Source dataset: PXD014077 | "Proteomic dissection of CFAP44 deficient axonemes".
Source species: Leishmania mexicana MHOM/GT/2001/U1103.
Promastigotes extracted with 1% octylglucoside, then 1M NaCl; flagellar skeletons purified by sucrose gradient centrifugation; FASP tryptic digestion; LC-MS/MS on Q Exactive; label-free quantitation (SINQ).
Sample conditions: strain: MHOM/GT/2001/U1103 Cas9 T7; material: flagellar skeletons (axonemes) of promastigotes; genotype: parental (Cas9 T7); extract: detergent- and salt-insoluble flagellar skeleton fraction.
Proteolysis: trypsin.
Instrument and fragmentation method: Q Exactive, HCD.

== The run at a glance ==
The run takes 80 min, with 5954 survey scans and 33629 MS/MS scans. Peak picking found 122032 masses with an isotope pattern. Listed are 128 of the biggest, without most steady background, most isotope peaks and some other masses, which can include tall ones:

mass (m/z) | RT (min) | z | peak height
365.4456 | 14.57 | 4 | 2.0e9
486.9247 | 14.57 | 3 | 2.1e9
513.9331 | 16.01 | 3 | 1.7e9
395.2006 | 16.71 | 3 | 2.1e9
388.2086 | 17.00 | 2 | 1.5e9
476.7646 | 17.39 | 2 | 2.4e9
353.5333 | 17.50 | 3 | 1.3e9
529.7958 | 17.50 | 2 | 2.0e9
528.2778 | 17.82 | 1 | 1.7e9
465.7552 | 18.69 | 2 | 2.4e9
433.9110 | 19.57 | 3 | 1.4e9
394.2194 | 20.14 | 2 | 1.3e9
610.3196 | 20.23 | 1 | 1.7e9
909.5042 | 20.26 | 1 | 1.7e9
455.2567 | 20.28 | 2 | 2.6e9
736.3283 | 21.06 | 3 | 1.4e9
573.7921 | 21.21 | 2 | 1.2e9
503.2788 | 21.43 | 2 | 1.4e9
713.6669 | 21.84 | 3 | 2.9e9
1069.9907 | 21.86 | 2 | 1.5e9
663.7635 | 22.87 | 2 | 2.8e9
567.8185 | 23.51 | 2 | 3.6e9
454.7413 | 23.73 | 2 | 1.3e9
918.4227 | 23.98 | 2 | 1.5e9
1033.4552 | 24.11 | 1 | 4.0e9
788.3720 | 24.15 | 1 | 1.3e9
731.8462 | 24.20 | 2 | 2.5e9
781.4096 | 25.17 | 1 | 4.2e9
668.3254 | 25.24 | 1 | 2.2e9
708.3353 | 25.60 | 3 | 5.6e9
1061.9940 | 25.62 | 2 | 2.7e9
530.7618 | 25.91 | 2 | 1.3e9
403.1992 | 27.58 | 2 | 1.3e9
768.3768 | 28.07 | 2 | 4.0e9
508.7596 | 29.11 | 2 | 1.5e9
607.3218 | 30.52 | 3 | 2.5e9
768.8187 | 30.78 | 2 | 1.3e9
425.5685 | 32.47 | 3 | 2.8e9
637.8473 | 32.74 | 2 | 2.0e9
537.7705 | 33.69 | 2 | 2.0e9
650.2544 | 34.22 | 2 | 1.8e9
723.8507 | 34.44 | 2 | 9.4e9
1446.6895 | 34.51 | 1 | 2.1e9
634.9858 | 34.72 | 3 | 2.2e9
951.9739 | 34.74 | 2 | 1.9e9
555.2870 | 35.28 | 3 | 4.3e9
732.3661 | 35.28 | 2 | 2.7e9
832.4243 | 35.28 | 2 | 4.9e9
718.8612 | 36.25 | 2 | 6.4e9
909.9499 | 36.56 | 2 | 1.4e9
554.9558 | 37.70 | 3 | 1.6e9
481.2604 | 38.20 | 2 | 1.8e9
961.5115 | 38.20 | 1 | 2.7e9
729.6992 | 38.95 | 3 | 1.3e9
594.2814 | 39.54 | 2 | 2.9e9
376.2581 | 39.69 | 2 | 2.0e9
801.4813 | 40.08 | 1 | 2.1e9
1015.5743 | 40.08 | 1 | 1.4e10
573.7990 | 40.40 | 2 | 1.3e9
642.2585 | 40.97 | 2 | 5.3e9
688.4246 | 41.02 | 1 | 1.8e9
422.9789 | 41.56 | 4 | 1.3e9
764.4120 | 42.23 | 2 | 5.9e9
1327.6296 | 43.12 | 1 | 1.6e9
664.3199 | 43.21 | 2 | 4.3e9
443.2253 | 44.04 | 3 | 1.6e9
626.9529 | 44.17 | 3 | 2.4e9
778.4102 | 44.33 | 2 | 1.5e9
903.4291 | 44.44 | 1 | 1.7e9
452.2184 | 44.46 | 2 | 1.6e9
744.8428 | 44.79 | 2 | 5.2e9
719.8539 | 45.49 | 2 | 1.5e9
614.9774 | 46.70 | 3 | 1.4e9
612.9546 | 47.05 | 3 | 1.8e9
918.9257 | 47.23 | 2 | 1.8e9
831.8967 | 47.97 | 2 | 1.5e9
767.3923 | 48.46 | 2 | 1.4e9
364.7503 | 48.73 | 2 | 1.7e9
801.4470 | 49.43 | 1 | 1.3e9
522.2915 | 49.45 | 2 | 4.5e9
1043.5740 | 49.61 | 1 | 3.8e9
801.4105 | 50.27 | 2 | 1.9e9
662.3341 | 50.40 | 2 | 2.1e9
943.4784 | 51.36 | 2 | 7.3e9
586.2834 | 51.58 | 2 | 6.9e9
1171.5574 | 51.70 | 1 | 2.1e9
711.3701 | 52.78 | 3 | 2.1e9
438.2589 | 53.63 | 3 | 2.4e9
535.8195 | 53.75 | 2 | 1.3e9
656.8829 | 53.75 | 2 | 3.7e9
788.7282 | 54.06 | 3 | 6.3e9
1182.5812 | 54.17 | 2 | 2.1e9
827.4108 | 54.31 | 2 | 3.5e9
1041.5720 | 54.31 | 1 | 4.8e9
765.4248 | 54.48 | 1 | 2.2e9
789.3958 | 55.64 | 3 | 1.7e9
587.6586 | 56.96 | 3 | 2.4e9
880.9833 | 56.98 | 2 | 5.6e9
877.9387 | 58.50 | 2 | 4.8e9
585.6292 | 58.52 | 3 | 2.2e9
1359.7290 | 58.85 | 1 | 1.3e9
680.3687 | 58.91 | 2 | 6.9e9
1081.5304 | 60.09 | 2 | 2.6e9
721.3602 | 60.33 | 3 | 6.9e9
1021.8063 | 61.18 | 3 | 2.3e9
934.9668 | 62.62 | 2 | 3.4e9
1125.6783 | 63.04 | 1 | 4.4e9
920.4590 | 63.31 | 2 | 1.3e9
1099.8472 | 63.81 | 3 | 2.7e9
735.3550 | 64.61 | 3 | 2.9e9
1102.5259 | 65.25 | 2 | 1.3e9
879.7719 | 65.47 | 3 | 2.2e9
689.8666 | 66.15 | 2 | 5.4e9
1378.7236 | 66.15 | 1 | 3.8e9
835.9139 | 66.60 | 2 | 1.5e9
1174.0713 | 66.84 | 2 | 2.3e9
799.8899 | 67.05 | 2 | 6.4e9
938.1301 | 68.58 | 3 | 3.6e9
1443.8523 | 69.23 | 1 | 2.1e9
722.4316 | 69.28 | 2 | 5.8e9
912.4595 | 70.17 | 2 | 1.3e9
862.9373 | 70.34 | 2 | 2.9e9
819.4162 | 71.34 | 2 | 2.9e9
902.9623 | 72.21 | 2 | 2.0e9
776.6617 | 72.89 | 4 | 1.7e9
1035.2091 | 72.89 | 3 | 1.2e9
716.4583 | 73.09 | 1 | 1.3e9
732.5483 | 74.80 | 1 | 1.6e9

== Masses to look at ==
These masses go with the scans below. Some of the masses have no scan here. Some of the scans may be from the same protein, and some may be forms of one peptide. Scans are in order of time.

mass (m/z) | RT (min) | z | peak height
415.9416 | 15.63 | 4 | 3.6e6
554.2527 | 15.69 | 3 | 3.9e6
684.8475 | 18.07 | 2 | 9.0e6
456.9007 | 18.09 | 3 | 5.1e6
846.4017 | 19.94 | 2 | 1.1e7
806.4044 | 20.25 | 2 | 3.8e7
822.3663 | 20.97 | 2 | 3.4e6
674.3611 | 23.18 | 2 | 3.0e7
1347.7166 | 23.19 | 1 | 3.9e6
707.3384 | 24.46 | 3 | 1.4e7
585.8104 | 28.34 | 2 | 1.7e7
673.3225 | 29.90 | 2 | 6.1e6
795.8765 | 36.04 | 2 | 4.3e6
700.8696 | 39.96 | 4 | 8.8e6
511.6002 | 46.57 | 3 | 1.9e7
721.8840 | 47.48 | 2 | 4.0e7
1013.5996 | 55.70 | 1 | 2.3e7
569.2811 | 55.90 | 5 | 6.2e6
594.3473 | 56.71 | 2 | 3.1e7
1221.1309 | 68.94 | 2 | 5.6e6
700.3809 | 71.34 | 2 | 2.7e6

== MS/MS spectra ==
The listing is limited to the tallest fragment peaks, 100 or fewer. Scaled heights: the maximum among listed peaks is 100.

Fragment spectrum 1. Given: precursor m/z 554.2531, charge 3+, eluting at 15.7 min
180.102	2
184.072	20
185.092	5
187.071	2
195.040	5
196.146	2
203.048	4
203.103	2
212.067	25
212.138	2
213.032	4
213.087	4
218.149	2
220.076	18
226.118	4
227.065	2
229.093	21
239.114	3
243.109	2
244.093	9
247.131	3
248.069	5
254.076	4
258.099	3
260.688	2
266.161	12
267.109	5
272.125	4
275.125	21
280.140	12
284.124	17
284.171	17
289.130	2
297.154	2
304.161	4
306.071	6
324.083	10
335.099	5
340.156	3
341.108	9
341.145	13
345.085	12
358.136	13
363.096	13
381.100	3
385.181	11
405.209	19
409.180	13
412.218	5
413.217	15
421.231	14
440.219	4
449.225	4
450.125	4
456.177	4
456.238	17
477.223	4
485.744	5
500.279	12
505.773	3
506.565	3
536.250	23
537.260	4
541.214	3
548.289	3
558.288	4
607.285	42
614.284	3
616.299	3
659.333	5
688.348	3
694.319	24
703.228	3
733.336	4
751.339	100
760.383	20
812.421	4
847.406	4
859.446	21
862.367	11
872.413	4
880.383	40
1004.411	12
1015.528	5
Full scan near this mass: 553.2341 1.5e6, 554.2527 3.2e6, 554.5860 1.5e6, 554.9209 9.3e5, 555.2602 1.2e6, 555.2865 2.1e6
Candidate: C[Carbamidomethyl]SDPADGVVTTHHHK
Probability correct: 99%
Source protein: Flagellar attachment zone protein 1 conserved domain-containing protein (LMXM_22_1320, E9AVW4)
Peak assignments:
284.171: y2
421.231: y3
558.288: y4
659.333: y5
760.383: y6
859.446: y7
1015.528: y9
248.069: b2
363.096: b3
703.228: b7
266.161: y2-18
345.085: b3-18
220.076: a2
335.099: a3

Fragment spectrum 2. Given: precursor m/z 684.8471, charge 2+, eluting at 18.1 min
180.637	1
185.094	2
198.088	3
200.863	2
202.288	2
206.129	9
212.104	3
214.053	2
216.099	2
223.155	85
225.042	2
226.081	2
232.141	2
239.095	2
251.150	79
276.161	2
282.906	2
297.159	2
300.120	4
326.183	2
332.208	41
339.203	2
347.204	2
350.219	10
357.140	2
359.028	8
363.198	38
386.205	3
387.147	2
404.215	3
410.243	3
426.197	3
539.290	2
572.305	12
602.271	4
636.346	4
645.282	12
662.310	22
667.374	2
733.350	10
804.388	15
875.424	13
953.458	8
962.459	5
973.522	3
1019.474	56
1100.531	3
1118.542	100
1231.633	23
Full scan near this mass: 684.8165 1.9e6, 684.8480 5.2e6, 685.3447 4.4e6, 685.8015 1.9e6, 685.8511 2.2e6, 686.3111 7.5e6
Candidate: HLVGSAAAPSDSTR
Probability correct: 99%
Source protein: Flagellar attachment zone protein 1 conserved domain-containing protein (LMXM_22_1320, E9AVW4)
Peak assignments:
363.198: y3
662.310: y6
733.350: y7
804.388: y8
875.424: y9
962.459: y10
1019.474: y11
1118.542: y12
1231.633: y13
251.150: b2
350.219: b3
636.346: b7
645.282: y6-17
1100.531: y12-18
332.208: b3-18
223.155: a2
185.094: internal PS
198.088: internal GSA-18
216.099: internal GSA
300.120: internal PSD

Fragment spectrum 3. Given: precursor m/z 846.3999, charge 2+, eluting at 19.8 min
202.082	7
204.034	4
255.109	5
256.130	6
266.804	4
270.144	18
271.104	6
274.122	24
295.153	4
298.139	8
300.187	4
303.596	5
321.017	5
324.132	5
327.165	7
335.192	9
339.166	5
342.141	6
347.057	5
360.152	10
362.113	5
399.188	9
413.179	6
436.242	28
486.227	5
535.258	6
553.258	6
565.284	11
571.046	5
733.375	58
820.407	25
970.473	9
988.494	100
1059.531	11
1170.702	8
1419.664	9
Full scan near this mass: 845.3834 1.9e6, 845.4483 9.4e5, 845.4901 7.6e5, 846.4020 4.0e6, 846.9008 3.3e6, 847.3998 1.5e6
Candidate: LC[Carbamidomethyl]SGGSAAPASPAETSTK
Probability correct: 90%
Source protein: Flagellar attachment zone protein 1 conserved domain-containing protein (LMXM_22_1320, E9AVW4)
Peak assignments:
335.192: y3
436.242: y4
565.284: y5
733.375: y7
820.407: y8
988.494: y10
1059.531: y11
274.122: b2
202.082: internal SGG
256.130: internal PAS
298.139: internal PAE
327.165: internal SAAP
362.113: internal C[Carbamidomethyl]SGG
399.188: internal PAET
553.258: internal PASPAE

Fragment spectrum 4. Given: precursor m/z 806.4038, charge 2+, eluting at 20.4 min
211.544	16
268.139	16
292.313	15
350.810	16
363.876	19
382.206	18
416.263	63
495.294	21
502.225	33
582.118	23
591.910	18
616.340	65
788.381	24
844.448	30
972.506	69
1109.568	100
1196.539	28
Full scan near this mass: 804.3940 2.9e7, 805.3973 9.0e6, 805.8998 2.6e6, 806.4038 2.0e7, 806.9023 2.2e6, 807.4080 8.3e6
Candidate: ETDRHGAVEAELQR via the M+1 peak
Probability correct: 90%
Source protein: Flagellar attachment zone protein 1 conserved domain-containing protein (LMXM_22_1320, E9AVW4)
Peak assignments:
416.263: y3
616.340: y5
844.448: y7
972.506: y9
1109.568: y10
502.225: b4

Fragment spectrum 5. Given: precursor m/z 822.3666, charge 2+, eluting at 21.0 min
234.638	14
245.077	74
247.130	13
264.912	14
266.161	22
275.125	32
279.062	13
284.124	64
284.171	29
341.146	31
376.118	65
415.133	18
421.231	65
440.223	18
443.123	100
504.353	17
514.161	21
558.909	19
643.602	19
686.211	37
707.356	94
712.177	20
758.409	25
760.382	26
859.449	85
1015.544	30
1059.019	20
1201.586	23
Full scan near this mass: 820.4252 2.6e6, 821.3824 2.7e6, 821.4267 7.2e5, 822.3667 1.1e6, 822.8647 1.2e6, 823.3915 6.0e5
Compared with scan 1, the neutral mass is about 17.02 Da lighter. The peaks in common include that scan's y2, y3, y6, y7 and y9. Moved by the same mass: that scan's b7 to 686.211.
Candidate: C[Pyro-carbamidomethyl]SDPADGVVTTHHHK
Probability correct: 55%
Also possible: C[Pyro-carbamidomethyl]SPDADGVVTTHHHK 20%; something else 25%
Source protein: Flagellar attachment zone protein 1 conserved domain-containing protein (LMXM_22_1320, E9AVW4), if the peptide is right
Peak assignments (top candidate):
284.171: y2
421.231: y3
760.382: y6
859.449: y7
1015.544: y9
1201.586: y11
707.356: y13^2
443.123: b4
514.161: b5
686.211: b7
266.161: y2-18
247.130: internal HH-28
275.125: internal HH
284.124: internal DPA
341.146: internal PADG

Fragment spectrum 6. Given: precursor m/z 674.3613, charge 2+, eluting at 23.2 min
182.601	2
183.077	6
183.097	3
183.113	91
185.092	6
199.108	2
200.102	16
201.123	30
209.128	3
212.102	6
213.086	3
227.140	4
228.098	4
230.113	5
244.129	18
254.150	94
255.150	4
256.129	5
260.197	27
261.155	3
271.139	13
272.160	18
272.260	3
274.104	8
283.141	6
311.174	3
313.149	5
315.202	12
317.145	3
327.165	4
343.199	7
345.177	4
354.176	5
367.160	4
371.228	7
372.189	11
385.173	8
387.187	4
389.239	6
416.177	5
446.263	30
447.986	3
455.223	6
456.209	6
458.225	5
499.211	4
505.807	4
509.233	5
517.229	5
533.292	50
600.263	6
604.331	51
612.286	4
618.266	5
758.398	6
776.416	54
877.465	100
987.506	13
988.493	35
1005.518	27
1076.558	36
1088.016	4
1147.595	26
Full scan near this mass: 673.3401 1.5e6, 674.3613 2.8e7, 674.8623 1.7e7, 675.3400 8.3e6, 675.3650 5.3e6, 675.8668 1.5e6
Candidate: VTAAQTTAASGELK
Probability correct: 99%
Source protein: Flagellar attachment zone protein 1 conserved domain-containing protein (LMXM_22_1320, E9AVW4)
Peak assignments:
260.197: y2
389.239: y3
446.263: y4
533.292: y5
604.331: y6
776.416: y8
877.465: y9
1005.518: y10
1076.558: y11
1147.595: y12
201.123: b2
272.160: b3
343.199: b4
371.228: y3-18
758.398: y8-18
987.506: y10-18
988.493: y10-17
183.113: b2-18
254.150: b3-18
315.202: a4
200.102: internal AQ
212.102: internal QT-18
230.113: internal QT
244.129: internal TAA
271.139: internal AAQ
274.104: internal SGE
345.177: internal TTAA
372.189: internal TAAQ
387.187: internal SGEL

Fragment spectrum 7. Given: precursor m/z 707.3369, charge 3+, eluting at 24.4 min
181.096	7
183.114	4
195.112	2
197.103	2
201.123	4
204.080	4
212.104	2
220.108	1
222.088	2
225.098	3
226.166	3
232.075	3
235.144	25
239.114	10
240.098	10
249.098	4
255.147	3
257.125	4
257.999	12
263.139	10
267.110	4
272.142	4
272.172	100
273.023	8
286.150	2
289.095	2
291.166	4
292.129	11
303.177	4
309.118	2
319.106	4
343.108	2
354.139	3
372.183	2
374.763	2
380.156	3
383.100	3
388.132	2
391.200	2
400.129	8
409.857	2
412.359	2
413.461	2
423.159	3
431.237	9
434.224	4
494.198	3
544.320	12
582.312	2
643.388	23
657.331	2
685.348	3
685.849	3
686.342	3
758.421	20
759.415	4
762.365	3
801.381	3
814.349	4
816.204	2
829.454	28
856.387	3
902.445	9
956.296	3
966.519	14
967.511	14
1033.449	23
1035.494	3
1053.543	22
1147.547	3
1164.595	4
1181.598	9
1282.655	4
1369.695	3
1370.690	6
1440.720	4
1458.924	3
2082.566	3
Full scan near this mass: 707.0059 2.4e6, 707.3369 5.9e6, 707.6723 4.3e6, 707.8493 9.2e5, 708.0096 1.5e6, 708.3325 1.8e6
Candidate: VYQQC[Carbamidomethyl]ASTQSHADVLQQR via the M+1 peak
Probability correct: 95%
Source protein: Flagellar attachment zone protein 1 conserved domain-containing protein (LMXM_22_1320, E9AVW4)
Peak assignments:
303.177: y2
431.237: y3
544.320: y4
643.388: y5
758.421: y6
829.454: y7
966.519: y8
1053.543: y9
1181.598: y10
1282.655: y11
1369.695: y12
685.348: y12^2
1440.720: y13
263.139: b2
391.200: b3
286.150: y2-17
856.387: y15-17^2
235.144: a2
319.106: internal C[Carbamidomethyl]AS
685.849: y12^2 13C
1370.690: y12 13C

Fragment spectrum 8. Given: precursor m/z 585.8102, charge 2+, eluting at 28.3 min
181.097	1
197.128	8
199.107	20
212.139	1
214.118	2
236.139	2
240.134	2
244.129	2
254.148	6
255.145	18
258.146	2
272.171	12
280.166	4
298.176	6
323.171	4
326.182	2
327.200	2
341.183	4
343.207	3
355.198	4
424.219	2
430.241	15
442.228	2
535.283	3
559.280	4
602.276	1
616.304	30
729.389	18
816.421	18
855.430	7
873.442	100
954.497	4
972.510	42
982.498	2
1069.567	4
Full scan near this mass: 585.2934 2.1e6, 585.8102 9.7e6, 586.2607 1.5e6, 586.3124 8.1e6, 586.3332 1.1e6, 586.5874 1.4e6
Candidate: TPVGSLGESAPR
Probability correct: 99%
Source protein: Flagellar attachment zone protein 1 conserved domain-containing protein (LMXM_22_1320, E9AVW4)
Peak assignments:
272.171: y2
343.207: y3
430.241: y4
559.280: y5
616.304: y6
729.389: y7
816.421: y8
873.442: y9
972.510: y10
1069.567: y11
535.283: y11^2
199.107: b2
298.176: b3
355.198: b4
442.228: b5
255.145: y2-17
326.182: y3-17
855.430: y9-18
954.497: y10-18
181.097: b2-18
280.166: b3-18
424.219: b5-18
327.200: a4
197.128: internal PV
240.134: internal GSL-18
244.129: internal VGS
254.148: internal PVG
258.146: internal GSL
341.183: internal PVGS

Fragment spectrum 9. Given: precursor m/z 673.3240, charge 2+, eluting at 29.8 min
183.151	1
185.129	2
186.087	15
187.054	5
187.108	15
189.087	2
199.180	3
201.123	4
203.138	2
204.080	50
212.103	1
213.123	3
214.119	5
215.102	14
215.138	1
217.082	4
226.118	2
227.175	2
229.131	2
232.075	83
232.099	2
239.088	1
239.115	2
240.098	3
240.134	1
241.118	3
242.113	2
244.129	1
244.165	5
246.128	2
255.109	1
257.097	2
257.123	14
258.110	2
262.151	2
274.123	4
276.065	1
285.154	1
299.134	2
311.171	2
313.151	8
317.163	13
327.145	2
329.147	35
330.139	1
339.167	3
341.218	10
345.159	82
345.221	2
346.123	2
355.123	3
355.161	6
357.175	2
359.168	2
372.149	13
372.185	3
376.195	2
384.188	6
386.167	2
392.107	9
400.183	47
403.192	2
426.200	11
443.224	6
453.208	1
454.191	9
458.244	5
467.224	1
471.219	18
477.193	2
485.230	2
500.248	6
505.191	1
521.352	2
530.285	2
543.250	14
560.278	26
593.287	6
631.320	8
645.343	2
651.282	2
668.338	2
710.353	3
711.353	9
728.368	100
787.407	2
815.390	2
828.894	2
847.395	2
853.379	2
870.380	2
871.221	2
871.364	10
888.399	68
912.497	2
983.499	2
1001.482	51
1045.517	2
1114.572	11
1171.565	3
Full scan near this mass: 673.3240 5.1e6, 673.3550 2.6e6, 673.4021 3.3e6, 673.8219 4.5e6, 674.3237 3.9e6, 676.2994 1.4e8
Candidate: C[Carbamidomethyl]AIIC[Carbamidomethyl]PAPSNSR
Probability correct: 99%
Source protein: Flagellar attachment zone protein 1 conserved domain-containing protein (LMXM_22_1320, E9AVW4)
Peak assignments:
262.151: y2
376.195: y3
560.278: y5
631.320: y6
728.368: y7
888.399: y8
1001.482: y9
1114.572: y10
232.075: b2
345.159: b3
458.244: b4
359.168: y3-17
543.250: y5-17
710.353: y7-18
871.364: y8-17
327.145: b3-18
204.080: a2
317.163: a3
185.129: internal AI
199.180: internal II-28
227.175: internal II
246.128: internal IC[Carbamidomethyl]-28
274.123: internal IC[Carbamidomethyl]
299.134: internal PSN
386.167: internal PSNS
467.224: internal PAPSN

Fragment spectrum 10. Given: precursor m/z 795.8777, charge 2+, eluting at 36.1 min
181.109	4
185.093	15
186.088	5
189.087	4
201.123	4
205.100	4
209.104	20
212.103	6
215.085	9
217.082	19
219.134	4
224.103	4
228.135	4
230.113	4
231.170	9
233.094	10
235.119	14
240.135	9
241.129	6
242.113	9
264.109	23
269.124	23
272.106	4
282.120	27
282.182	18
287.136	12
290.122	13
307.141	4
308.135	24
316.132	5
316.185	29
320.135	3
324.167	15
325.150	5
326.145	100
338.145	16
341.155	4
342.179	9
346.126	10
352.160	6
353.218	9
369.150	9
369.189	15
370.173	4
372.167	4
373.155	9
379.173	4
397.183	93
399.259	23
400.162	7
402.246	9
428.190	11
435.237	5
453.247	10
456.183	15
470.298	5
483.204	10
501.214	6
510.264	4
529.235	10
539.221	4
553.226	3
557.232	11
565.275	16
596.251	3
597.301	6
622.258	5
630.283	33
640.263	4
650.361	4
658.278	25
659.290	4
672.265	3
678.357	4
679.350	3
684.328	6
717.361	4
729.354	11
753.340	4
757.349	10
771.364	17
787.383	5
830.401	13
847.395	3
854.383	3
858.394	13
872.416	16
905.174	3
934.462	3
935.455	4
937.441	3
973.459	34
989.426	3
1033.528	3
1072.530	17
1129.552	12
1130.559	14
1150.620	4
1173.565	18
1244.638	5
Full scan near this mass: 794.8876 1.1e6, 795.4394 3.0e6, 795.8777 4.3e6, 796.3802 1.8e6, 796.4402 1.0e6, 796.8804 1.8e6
Candidate: GAGTMTVTTSSSGHPSL
Probability correct: 99%
Source protein: Flagellar attachment zone protein 1 conserved domain-containing protein (LMXM_22_1320, E9AVW4)
Peak assignments:
219.134: y2
316.185: y3
453.247: y4
510.264: y5
597.301: y6
684.328: y7
771.364: y8
872.416: y9
973.459: y10
1072.530: y11
1173.565: y12
186.088: b3
287.136: b4
201.123: y2-18
435.237: y4-18
269.124: b4-18
400.162: b5-18
501.214: b6-18
212.103: internal AGT-18
230.113: internal AGT
264.109: internal SGH-18
282.120: internal SGH
369.150: internal SSGH
379.173: internal SGHP

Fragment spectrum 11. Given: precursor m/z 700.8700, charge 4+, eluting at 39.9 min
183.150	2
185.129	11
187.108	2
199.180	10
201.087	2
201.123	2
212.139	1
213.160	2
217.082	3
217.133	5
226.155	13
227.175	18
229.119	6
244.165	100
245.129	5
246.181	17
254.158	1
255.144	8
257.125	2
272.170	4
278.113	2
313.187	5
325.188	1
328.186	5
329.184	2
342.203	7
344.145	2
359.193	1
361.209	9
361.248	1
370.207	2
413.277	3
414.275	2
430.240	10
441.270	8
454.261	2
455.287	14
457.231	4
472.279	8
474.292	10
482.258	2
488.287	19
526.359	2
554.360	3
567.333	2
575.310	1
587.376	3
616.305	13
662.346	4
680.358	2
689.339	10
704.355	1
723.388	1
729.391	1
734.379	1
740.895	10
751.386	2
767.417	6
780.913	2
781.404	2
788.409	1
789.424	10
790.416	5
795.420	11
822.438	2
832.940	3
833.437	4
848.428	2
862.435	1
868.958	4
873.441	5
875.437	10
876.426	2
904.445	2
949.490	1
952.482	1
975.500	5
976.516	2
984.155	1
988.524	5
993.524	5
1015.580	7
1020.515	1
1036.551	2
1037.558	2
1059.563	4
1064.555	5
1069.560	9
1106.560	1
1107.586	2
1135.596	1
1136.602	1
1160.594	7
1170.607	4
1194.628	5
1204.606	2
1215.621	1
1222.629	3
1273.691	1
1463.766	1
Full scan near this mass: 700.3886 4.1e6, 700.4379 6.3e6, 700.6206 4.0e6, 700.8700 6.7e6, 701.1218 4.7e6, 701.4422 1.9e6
Candidate: LAEPRPMPTAASPPGRTPVGSLGESAPR via the M+1 peak
Probability correct: 99%
Source protein: Flagellar attachment zone protein 1 conserved domain-containing protein (LMXM_22_1320, E9AVW4)
Peak assignments:
272.170: y2
430.240: y4
616.305: y6
729.391: y7
873.441: y9
1069.560: y11
1170.607: y12
740.895: y15^2
789.424: y16^2
832.940: y17^2
185.129: b2
567.333: b5
795.420: b7
993.524: b9
1064.555: b10
1135.596: b11
1222.629: b12
255.144: y2-17
1463.766: y15-17
780.913: y16-17^2
875.437: b8-17
975.500: b9-18
1204.606: b12-18
1194.628: a12
482.258: internal PRPM
680.358: internal PRPMPT
833.437: y17^2 13C
1136.602: b11 13C

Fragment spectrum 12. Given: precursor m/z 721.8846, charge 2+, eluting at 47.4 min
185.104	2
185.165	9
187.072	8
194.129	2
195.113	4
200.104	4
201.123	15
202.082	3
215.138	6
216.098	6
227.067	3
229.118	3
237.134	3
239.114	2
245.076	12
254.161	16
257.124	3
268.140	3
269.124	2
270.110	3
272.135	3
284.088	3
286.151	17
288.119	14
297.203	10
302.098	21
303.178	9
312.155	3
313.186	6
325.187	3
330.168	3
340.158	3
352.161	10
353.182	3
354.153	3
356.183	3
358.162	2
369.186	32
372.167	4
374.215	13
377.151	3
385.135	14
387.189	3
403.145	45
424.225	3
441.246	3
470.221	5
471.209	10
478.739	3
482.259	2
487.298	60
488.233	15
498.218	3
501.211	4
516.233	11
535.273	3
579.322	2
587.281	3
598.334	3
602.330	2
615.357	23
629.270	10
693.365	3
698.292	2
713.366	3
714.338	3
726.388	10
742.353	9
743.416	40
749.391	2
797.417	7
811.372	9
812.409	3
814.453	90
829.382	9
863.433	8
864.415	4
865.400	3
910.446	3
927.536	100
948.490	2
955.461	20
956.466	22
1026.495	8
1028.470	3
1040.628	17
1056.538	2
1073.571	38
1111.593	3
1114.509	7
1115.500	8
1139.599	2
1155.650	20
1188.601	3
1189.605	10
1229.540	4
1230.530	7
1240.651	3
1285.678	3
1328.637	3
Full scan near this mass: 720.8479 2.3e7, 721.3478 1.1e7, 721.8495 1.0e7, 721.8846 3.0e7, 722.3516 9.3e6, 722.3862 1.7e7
Candidate: TGEDILAQQLAQR
Probability correct: 99%
Source protein: Flagellar attachment zone protein 1 conserved domain-containing protein (LMXM_22_1320, E9AVW4)
Peak assignments:
303.178: y2
374.215: y3
487.298: y4
615.357: y5
743.416: y6
814.453: y7
927.536: y8
1040.628: y9
1155.650: y10
288.119: b3
403.145: b4
516.233: b5
956.466: b9
286.151: y2-17
598.334: y5-17
726.388: y6-17
270.110: b3-18
385.135: b4-18
498.218: b5-18
488.233: a5
713.366: precursor-17^2
187.072: internal GE
200.104: internal AQ
201.123: internal DI-28
227.067: internal ED-18
229.118: internal DI
245.076: internal ED
257.124: internal QQ
284.088: internal GED-18
302.098: internal GED
313.186: internal LAQ
358.162: internal EDI
441.246: internal LAQQ

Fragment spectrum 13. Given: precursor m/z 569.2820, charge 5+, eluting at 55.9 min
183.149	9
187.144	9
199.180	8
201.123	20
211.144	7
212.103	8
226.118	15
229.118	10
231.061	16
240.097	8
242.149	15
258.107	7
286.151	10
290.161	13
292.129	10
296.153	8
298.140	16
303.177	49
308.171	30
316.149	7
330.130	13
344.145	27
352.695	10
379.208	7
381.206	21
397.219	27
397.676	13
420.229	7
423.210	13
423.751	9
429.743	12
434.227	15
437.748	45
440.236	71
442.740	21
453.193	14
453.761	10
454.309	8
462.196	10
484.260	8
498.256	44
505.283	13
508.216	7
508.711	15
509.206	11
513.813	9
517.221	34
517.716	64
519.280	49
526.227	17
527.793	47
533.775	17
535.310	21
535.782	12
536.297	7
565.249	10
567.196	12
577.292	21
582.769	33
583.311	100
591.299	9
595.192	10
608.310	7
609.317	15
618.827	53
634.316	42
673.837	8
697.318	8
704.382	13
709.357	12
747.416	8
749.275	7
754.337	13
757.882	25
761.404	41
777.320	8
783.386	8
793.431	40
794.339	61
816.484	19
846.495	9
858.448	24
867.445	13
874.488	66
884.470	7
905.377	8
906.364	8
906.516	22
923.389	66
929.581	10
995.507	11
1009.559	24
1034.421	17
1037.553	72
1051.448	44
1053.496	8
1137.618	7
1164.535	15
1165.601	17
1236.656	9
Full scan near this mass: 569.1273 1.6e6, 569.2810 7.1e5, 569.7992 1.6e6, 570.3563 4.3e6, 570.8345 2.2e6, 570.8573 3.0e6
Candidate: AVHARPELYQAVDDLLQEC[Carbamidomethyl]GHHQR
Probability correct: 99%
Source protein: Flagellar attachment zone protein 1 conserved domain-containing protein (LMXM_22_1320, E9AVW4)
Peak assignments:
303.177: y2
440.236: y3
577.292: y4
634.316: y5
794.339: y6
397.676: y6^2
923.389: y7
462.196: y7^2
1051.448: y8
526.227: y8^2
1164.535: y9
582.769: y9^2
754.337: y12^2
308.171: b3
379.208: b4
535.310: b5
761.404: b7
381.206: b7^2
874.488: b8
437.748: b8^2
1037.553: b9
519.280: b9^2
1165.601: b10
583.311: b10^2
1236.656: b11
618.827: b11^2
783.386: b14^2
286.151: y2-17
423.210: y3-17
777.320: y6-17
905.377: y7-18
906.364: y7-17
453.193: y7-18^2
1034.421: y8-17
517.221: y8-18^2
517.716: y8-17^2
290.161: b3-18
846.495: a8
1009.559: a9
1137.618: a10
201.123: internal DL-28
229.118: internal DL
231.061: internal DD
240.097: internal QE-18
242.149: internal LQ
258.107: internal QE
292.129: internal YQ
330.130: internal VDD
344.145: internal DDL

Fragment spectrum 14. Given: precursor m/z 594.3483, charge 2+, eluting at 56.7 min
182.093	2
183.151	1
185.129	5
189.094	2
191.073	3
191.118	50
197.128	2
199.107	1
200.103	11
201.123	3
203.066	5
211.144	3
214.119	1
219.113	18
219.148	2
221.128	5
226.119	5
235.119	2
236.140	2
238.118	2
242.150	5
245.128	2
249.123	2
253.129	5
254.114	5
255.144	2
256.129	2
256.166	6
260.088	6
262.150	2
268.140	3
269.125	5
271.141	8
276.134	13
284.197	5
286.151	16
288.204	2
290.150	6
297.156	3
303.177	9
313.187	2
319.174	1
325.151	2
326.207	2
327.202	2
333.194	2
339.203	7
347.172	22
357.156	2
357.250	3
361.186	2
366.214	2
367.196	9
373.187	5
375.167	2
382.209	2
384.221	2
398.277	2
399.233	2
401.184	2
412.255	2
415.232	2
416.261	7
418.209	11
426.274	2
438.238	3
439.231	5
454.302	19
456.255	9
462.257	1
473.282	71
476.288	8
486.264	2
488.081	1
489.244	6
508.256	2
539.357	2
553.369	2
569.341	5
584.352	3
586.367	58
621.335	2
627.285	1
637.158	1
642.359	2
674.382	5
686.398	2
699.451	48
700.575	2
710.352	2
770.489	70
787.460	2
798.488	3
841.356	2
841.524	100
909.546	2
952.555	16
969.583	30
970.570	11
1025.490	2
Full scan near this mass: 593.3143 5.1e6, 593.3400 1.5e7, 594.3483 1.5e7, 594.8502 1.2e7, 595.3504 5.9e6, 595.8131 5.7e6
Candidate: AFQAALLGLQR
Probability correct: 99%
Source protein: Flagellar attachment zone protein 1 conserved domain-containing protein (LMXM_22_1320, E9AVW4)
Peak assignments:
303.177: y2
416.261: y3
473.282: y4
586.367: y5
699.451: y6
770.489: y7
841.524: y8
969.583: y9
219.113: b2
347.172: b3
418.209: b4
489.244: b5
286.151: y2-17
399.233: y3-17
456.255: y4-17
569.341: y5-17
952.555: y9-17
401.184: b4-17
191.118: a2
319.174: a3
185.129: internal AL
200.103: internal QA
242.150: internal LQ
256.166: internal AAL
271.141: internal QAA
276.134: internal FQ
284.197: internal LLG
384.221: internal QAAL
412.255: internal LGLQ

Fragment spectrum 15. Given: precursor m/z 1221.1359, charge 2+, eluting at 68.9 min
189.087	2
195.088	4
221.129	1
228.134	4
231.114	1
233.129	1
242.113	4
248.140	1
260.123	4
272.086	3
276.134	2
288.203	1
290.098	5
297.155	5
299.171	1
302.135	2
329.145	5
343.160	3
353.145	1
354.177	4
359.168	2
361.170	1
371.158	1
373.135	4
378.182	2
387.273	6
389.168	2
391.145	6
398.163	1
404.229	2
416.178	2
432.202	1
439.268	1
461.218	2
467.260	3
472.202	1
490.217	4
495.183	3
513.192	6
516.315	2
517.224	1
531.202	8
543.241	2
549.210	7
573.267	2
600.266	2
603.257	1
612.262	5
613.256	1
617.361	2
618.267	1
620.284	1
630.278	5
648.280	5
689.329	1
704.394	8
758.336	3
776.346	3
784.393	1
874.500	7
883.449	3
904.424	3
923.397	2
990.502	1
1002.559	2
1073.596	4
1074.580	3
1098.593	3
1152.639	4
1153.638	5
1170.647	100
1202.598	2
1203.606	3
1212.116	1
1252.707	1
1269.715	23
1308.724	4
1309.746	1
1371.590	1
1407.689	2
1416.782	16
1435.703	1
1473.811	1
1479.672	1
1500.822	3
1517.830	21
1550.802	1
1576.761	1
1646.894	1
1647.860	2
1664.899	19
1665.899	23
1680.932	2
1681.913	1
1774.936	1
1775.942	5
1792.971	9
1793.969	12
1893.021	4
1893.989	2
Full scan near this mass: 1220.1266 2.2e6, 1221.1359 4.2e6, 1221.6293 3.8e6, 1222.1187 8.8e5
Candidate: SATSSDVQFTFVPAQGISTEVLR via the M+1 peak
Probability correct: 90%
Source protein: Flagellar attachment zone protein 1 conserved domain-containing protein (LMXM_22_1320, E9AVW4)
Peak assignments:
288.203: y2
387.273: y3
516.315: y4
617.361: y5
704.394: y6
874.500: y8
1002.559: y9
1073.596: y10
1170.647: y11
1269.715: y12
1416.782: y13
1517.830: y14
1664.899: y15
1792.971: y16
260.123: b3
549.210: b6
648.280: b7
776.346: b8
1152.639: y11-18
1646.894: y15-18
1647.860: y15-17
1774.936: y16-18
1775.942: y16-17
242.113: b3-18
329.145: b4-18
416.178: b5-18
531.202: b6-18
630.278: b7-18
758.336: b8-18
620.284: a7
1212.116: precursor-17^2
189.087: internal TS
228.134: internal VQ
248.140: internal QF-28
272.086: internal SSD-18
276.134: internal QF
290.098: internal SSD
297.155: internal PAQ
299.171: internal QGI
302.135: internal SDV
343.160: internal DVQ
354.177: internal PAQG
389.168: internal SSDV
391.145: internal TSSD
467.260: internal PAQGI
1153.638: y11-18 13C
1665.899: y15 13C
1793.969: y16 13C

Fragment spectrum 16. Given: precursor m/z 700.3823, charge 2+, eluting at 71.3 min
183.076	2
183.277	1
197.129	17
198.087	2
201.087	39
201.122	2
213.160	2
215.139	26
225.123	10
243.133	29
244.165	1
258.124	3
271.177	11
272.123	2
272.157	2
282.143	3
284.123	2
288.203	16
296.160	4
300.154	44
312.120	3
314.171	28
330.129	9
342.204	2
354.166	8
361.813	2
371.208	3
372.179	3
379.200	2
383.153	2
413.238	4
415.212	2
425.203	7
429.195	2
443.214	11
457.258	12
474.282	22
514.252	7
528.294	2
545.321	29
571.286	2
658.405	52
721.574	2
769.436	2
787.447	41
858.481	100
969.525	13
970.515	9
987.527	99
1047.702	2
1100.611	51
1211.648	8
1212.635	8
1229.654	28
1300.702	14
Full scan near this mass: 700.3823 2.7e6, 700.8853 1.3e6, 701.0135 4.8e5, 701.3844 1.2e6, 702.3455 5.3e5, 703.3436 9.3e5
Candidate: VAELEAELAWLR
Probability correct: 99%
Source protein: Flagellar attachment zone protein 1 conserved domain-containing protein (LMXM_22_1320, E9AVW4)
Peak assignments:
288.203: y2
474.282: y3
545.321: y4
658.405: y5
787.447: y6
858.481: y7
987.527: y8
1100.611: y9
1229.654: y10
1300.702: y11
300.154: b3
413.238: b4
271.177: y2-17
457.258: y3-17
528.294: y4-17
769.436: y6-18
969.525: y8-18
1211.648: y10-18
1212.635: y10-17
282.143: b3-18
183.076: internal AE-18
201.087: internal AE
215.139: internal EL-28
225.123: internal EL-18
243.133: internal EL
258.124: internal AW
296.160: internal AEL-18
312.120: internal EAE-18
314.171: internal AEL
330.129: internal EAE
354.166: internal ELE-18
371.208: internal LAW
372.179: internal ELE
443.214: internal AELE

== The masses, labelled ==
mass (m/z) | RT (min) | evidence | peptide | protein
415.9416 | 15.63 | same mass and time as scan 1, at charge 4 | C[Carbamidomethyl]SDPADGVVTTHHHK | Flagellar attachment zone protein 1 conserved domain-containing protein (E9AVW4)
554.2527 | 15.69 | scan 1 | C[Carbamidomethyl]SDPADGVVTTHHHK | Flagellar attachment zone protein 1 conserved domain-containing protein (E9AVW4)
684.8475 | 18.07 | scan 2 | HLVGSAAAPSDSTR | Flagellar attachment zone protein 1 conserved domain-containing protein (E9AVW4)
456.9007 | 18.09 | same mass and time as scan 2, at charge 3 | HLVGSAAAPSDSTR | Flagellar attachment zone protein 1 conserved domain-containing protein (E9AVW4)
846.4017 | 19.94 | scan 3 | LC[Carbamidomethyl]SGGSAAPASPAETSTK | Flagellar attachment zone protein 1 conserved domain-containing protein (E9AVW4)
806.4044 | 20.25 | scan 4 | ETDRHGAVEAELQR via the M+1 peak | Flagellar attachment zone protein 1 conserved domain-containing protein (E9AVW4)
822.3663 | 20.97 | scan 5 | C[Pyro-carbamidomethyl]SDPADGVVTTHHHK (uncertain) | Flagellar attachment zone protein 1 conserved domain-containing protein (E9AVW4), if the peptide is right
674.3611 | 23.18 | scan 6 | VTAAQTTAASGELK | Flagellar attachment zone protein 1 conserved domain-containing protein (E9AVW4)
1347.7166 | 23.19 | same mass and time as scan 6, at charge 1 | VTAAQTTAASGELK | Flagellar attachment zone protein 1 conserved domain-containing protein (E9AVW4)
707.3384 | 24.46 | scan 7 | VYQQC[Carbamidomethyl]ASTQSHADVLQQR via the M+1 peak | Flagellar attachment zone protein 1 conserved domain-containing protein (E9AVW4)
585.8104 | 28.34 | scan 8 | TPVGSLGESAPR | Flagellar attachment zone protein 1 conserved domain-containing protein (E9AVW4)
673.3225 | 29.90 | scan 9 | C[Carbamidomethyl]AIIC[Carbamidomethyl]PAPSNSR | Flagellar attachment zone protein 1 conserved domain-containing protein (E9AVW4)
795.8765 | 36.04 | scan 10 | GAGTMTVTTSSSGHPSL | Flagellar attachment zone protein 1 conserved domain-containing protein (E9AVW4)
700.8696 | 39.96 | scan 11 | LAEPRPMPTAASPPGRTPVGSLGESAPR via the M+1 peak | Flagellar attachment zone protein 1 conserved domain-containing protein (E9AVW4)
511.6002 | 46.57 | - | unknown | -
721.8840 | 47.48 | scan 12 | TGEDILAQQLAQR | Flagellar attachment zone protein 1 conserved domain-containing protein (E9AVW4)
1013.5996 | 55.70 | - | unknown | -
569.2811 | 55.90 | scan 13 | AVHARPELYQAVDDLLQEC[Carbamidomethyl]GHHQR | Flagellar attachment zone protein 1 conserved domain-containing protein (E9AVW4)
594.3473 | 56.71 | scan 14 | AFQAALLGLQR | Flagellar attachment zone protein 1 conserved domain-containing protein (E9AVW4)
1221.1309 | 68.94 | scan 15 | SATSSDVQFTFVPAQGISTEVLR via the M+1 peak | Flagellar attachment zone protein 1 conserved domain-containing protein (E9AVW4)
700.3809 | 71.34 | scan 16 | VAELEAELAWLR | Flagellar attachment zone protein 1 conserved domain-containing protein (E9AVW4)

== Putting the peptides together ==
- Scans 1, 2, 3, 4, 6, 7, 8, 9, 10, 11, 12, 13, 14, 15 and 16: 15 peptides of Flagellar attachment zone protein 1 conserved domain-containing protein (LMXM_22_1320, E9AVW4). These scans cover residues 15-42, 331-348, 382-416, 423-436, 444-460, 469-482, 527-550, 650-660, 679-692, 750-767, 779-790, 803-817 and 905-917 of its 3925 residues. Scan 5 may belong here too.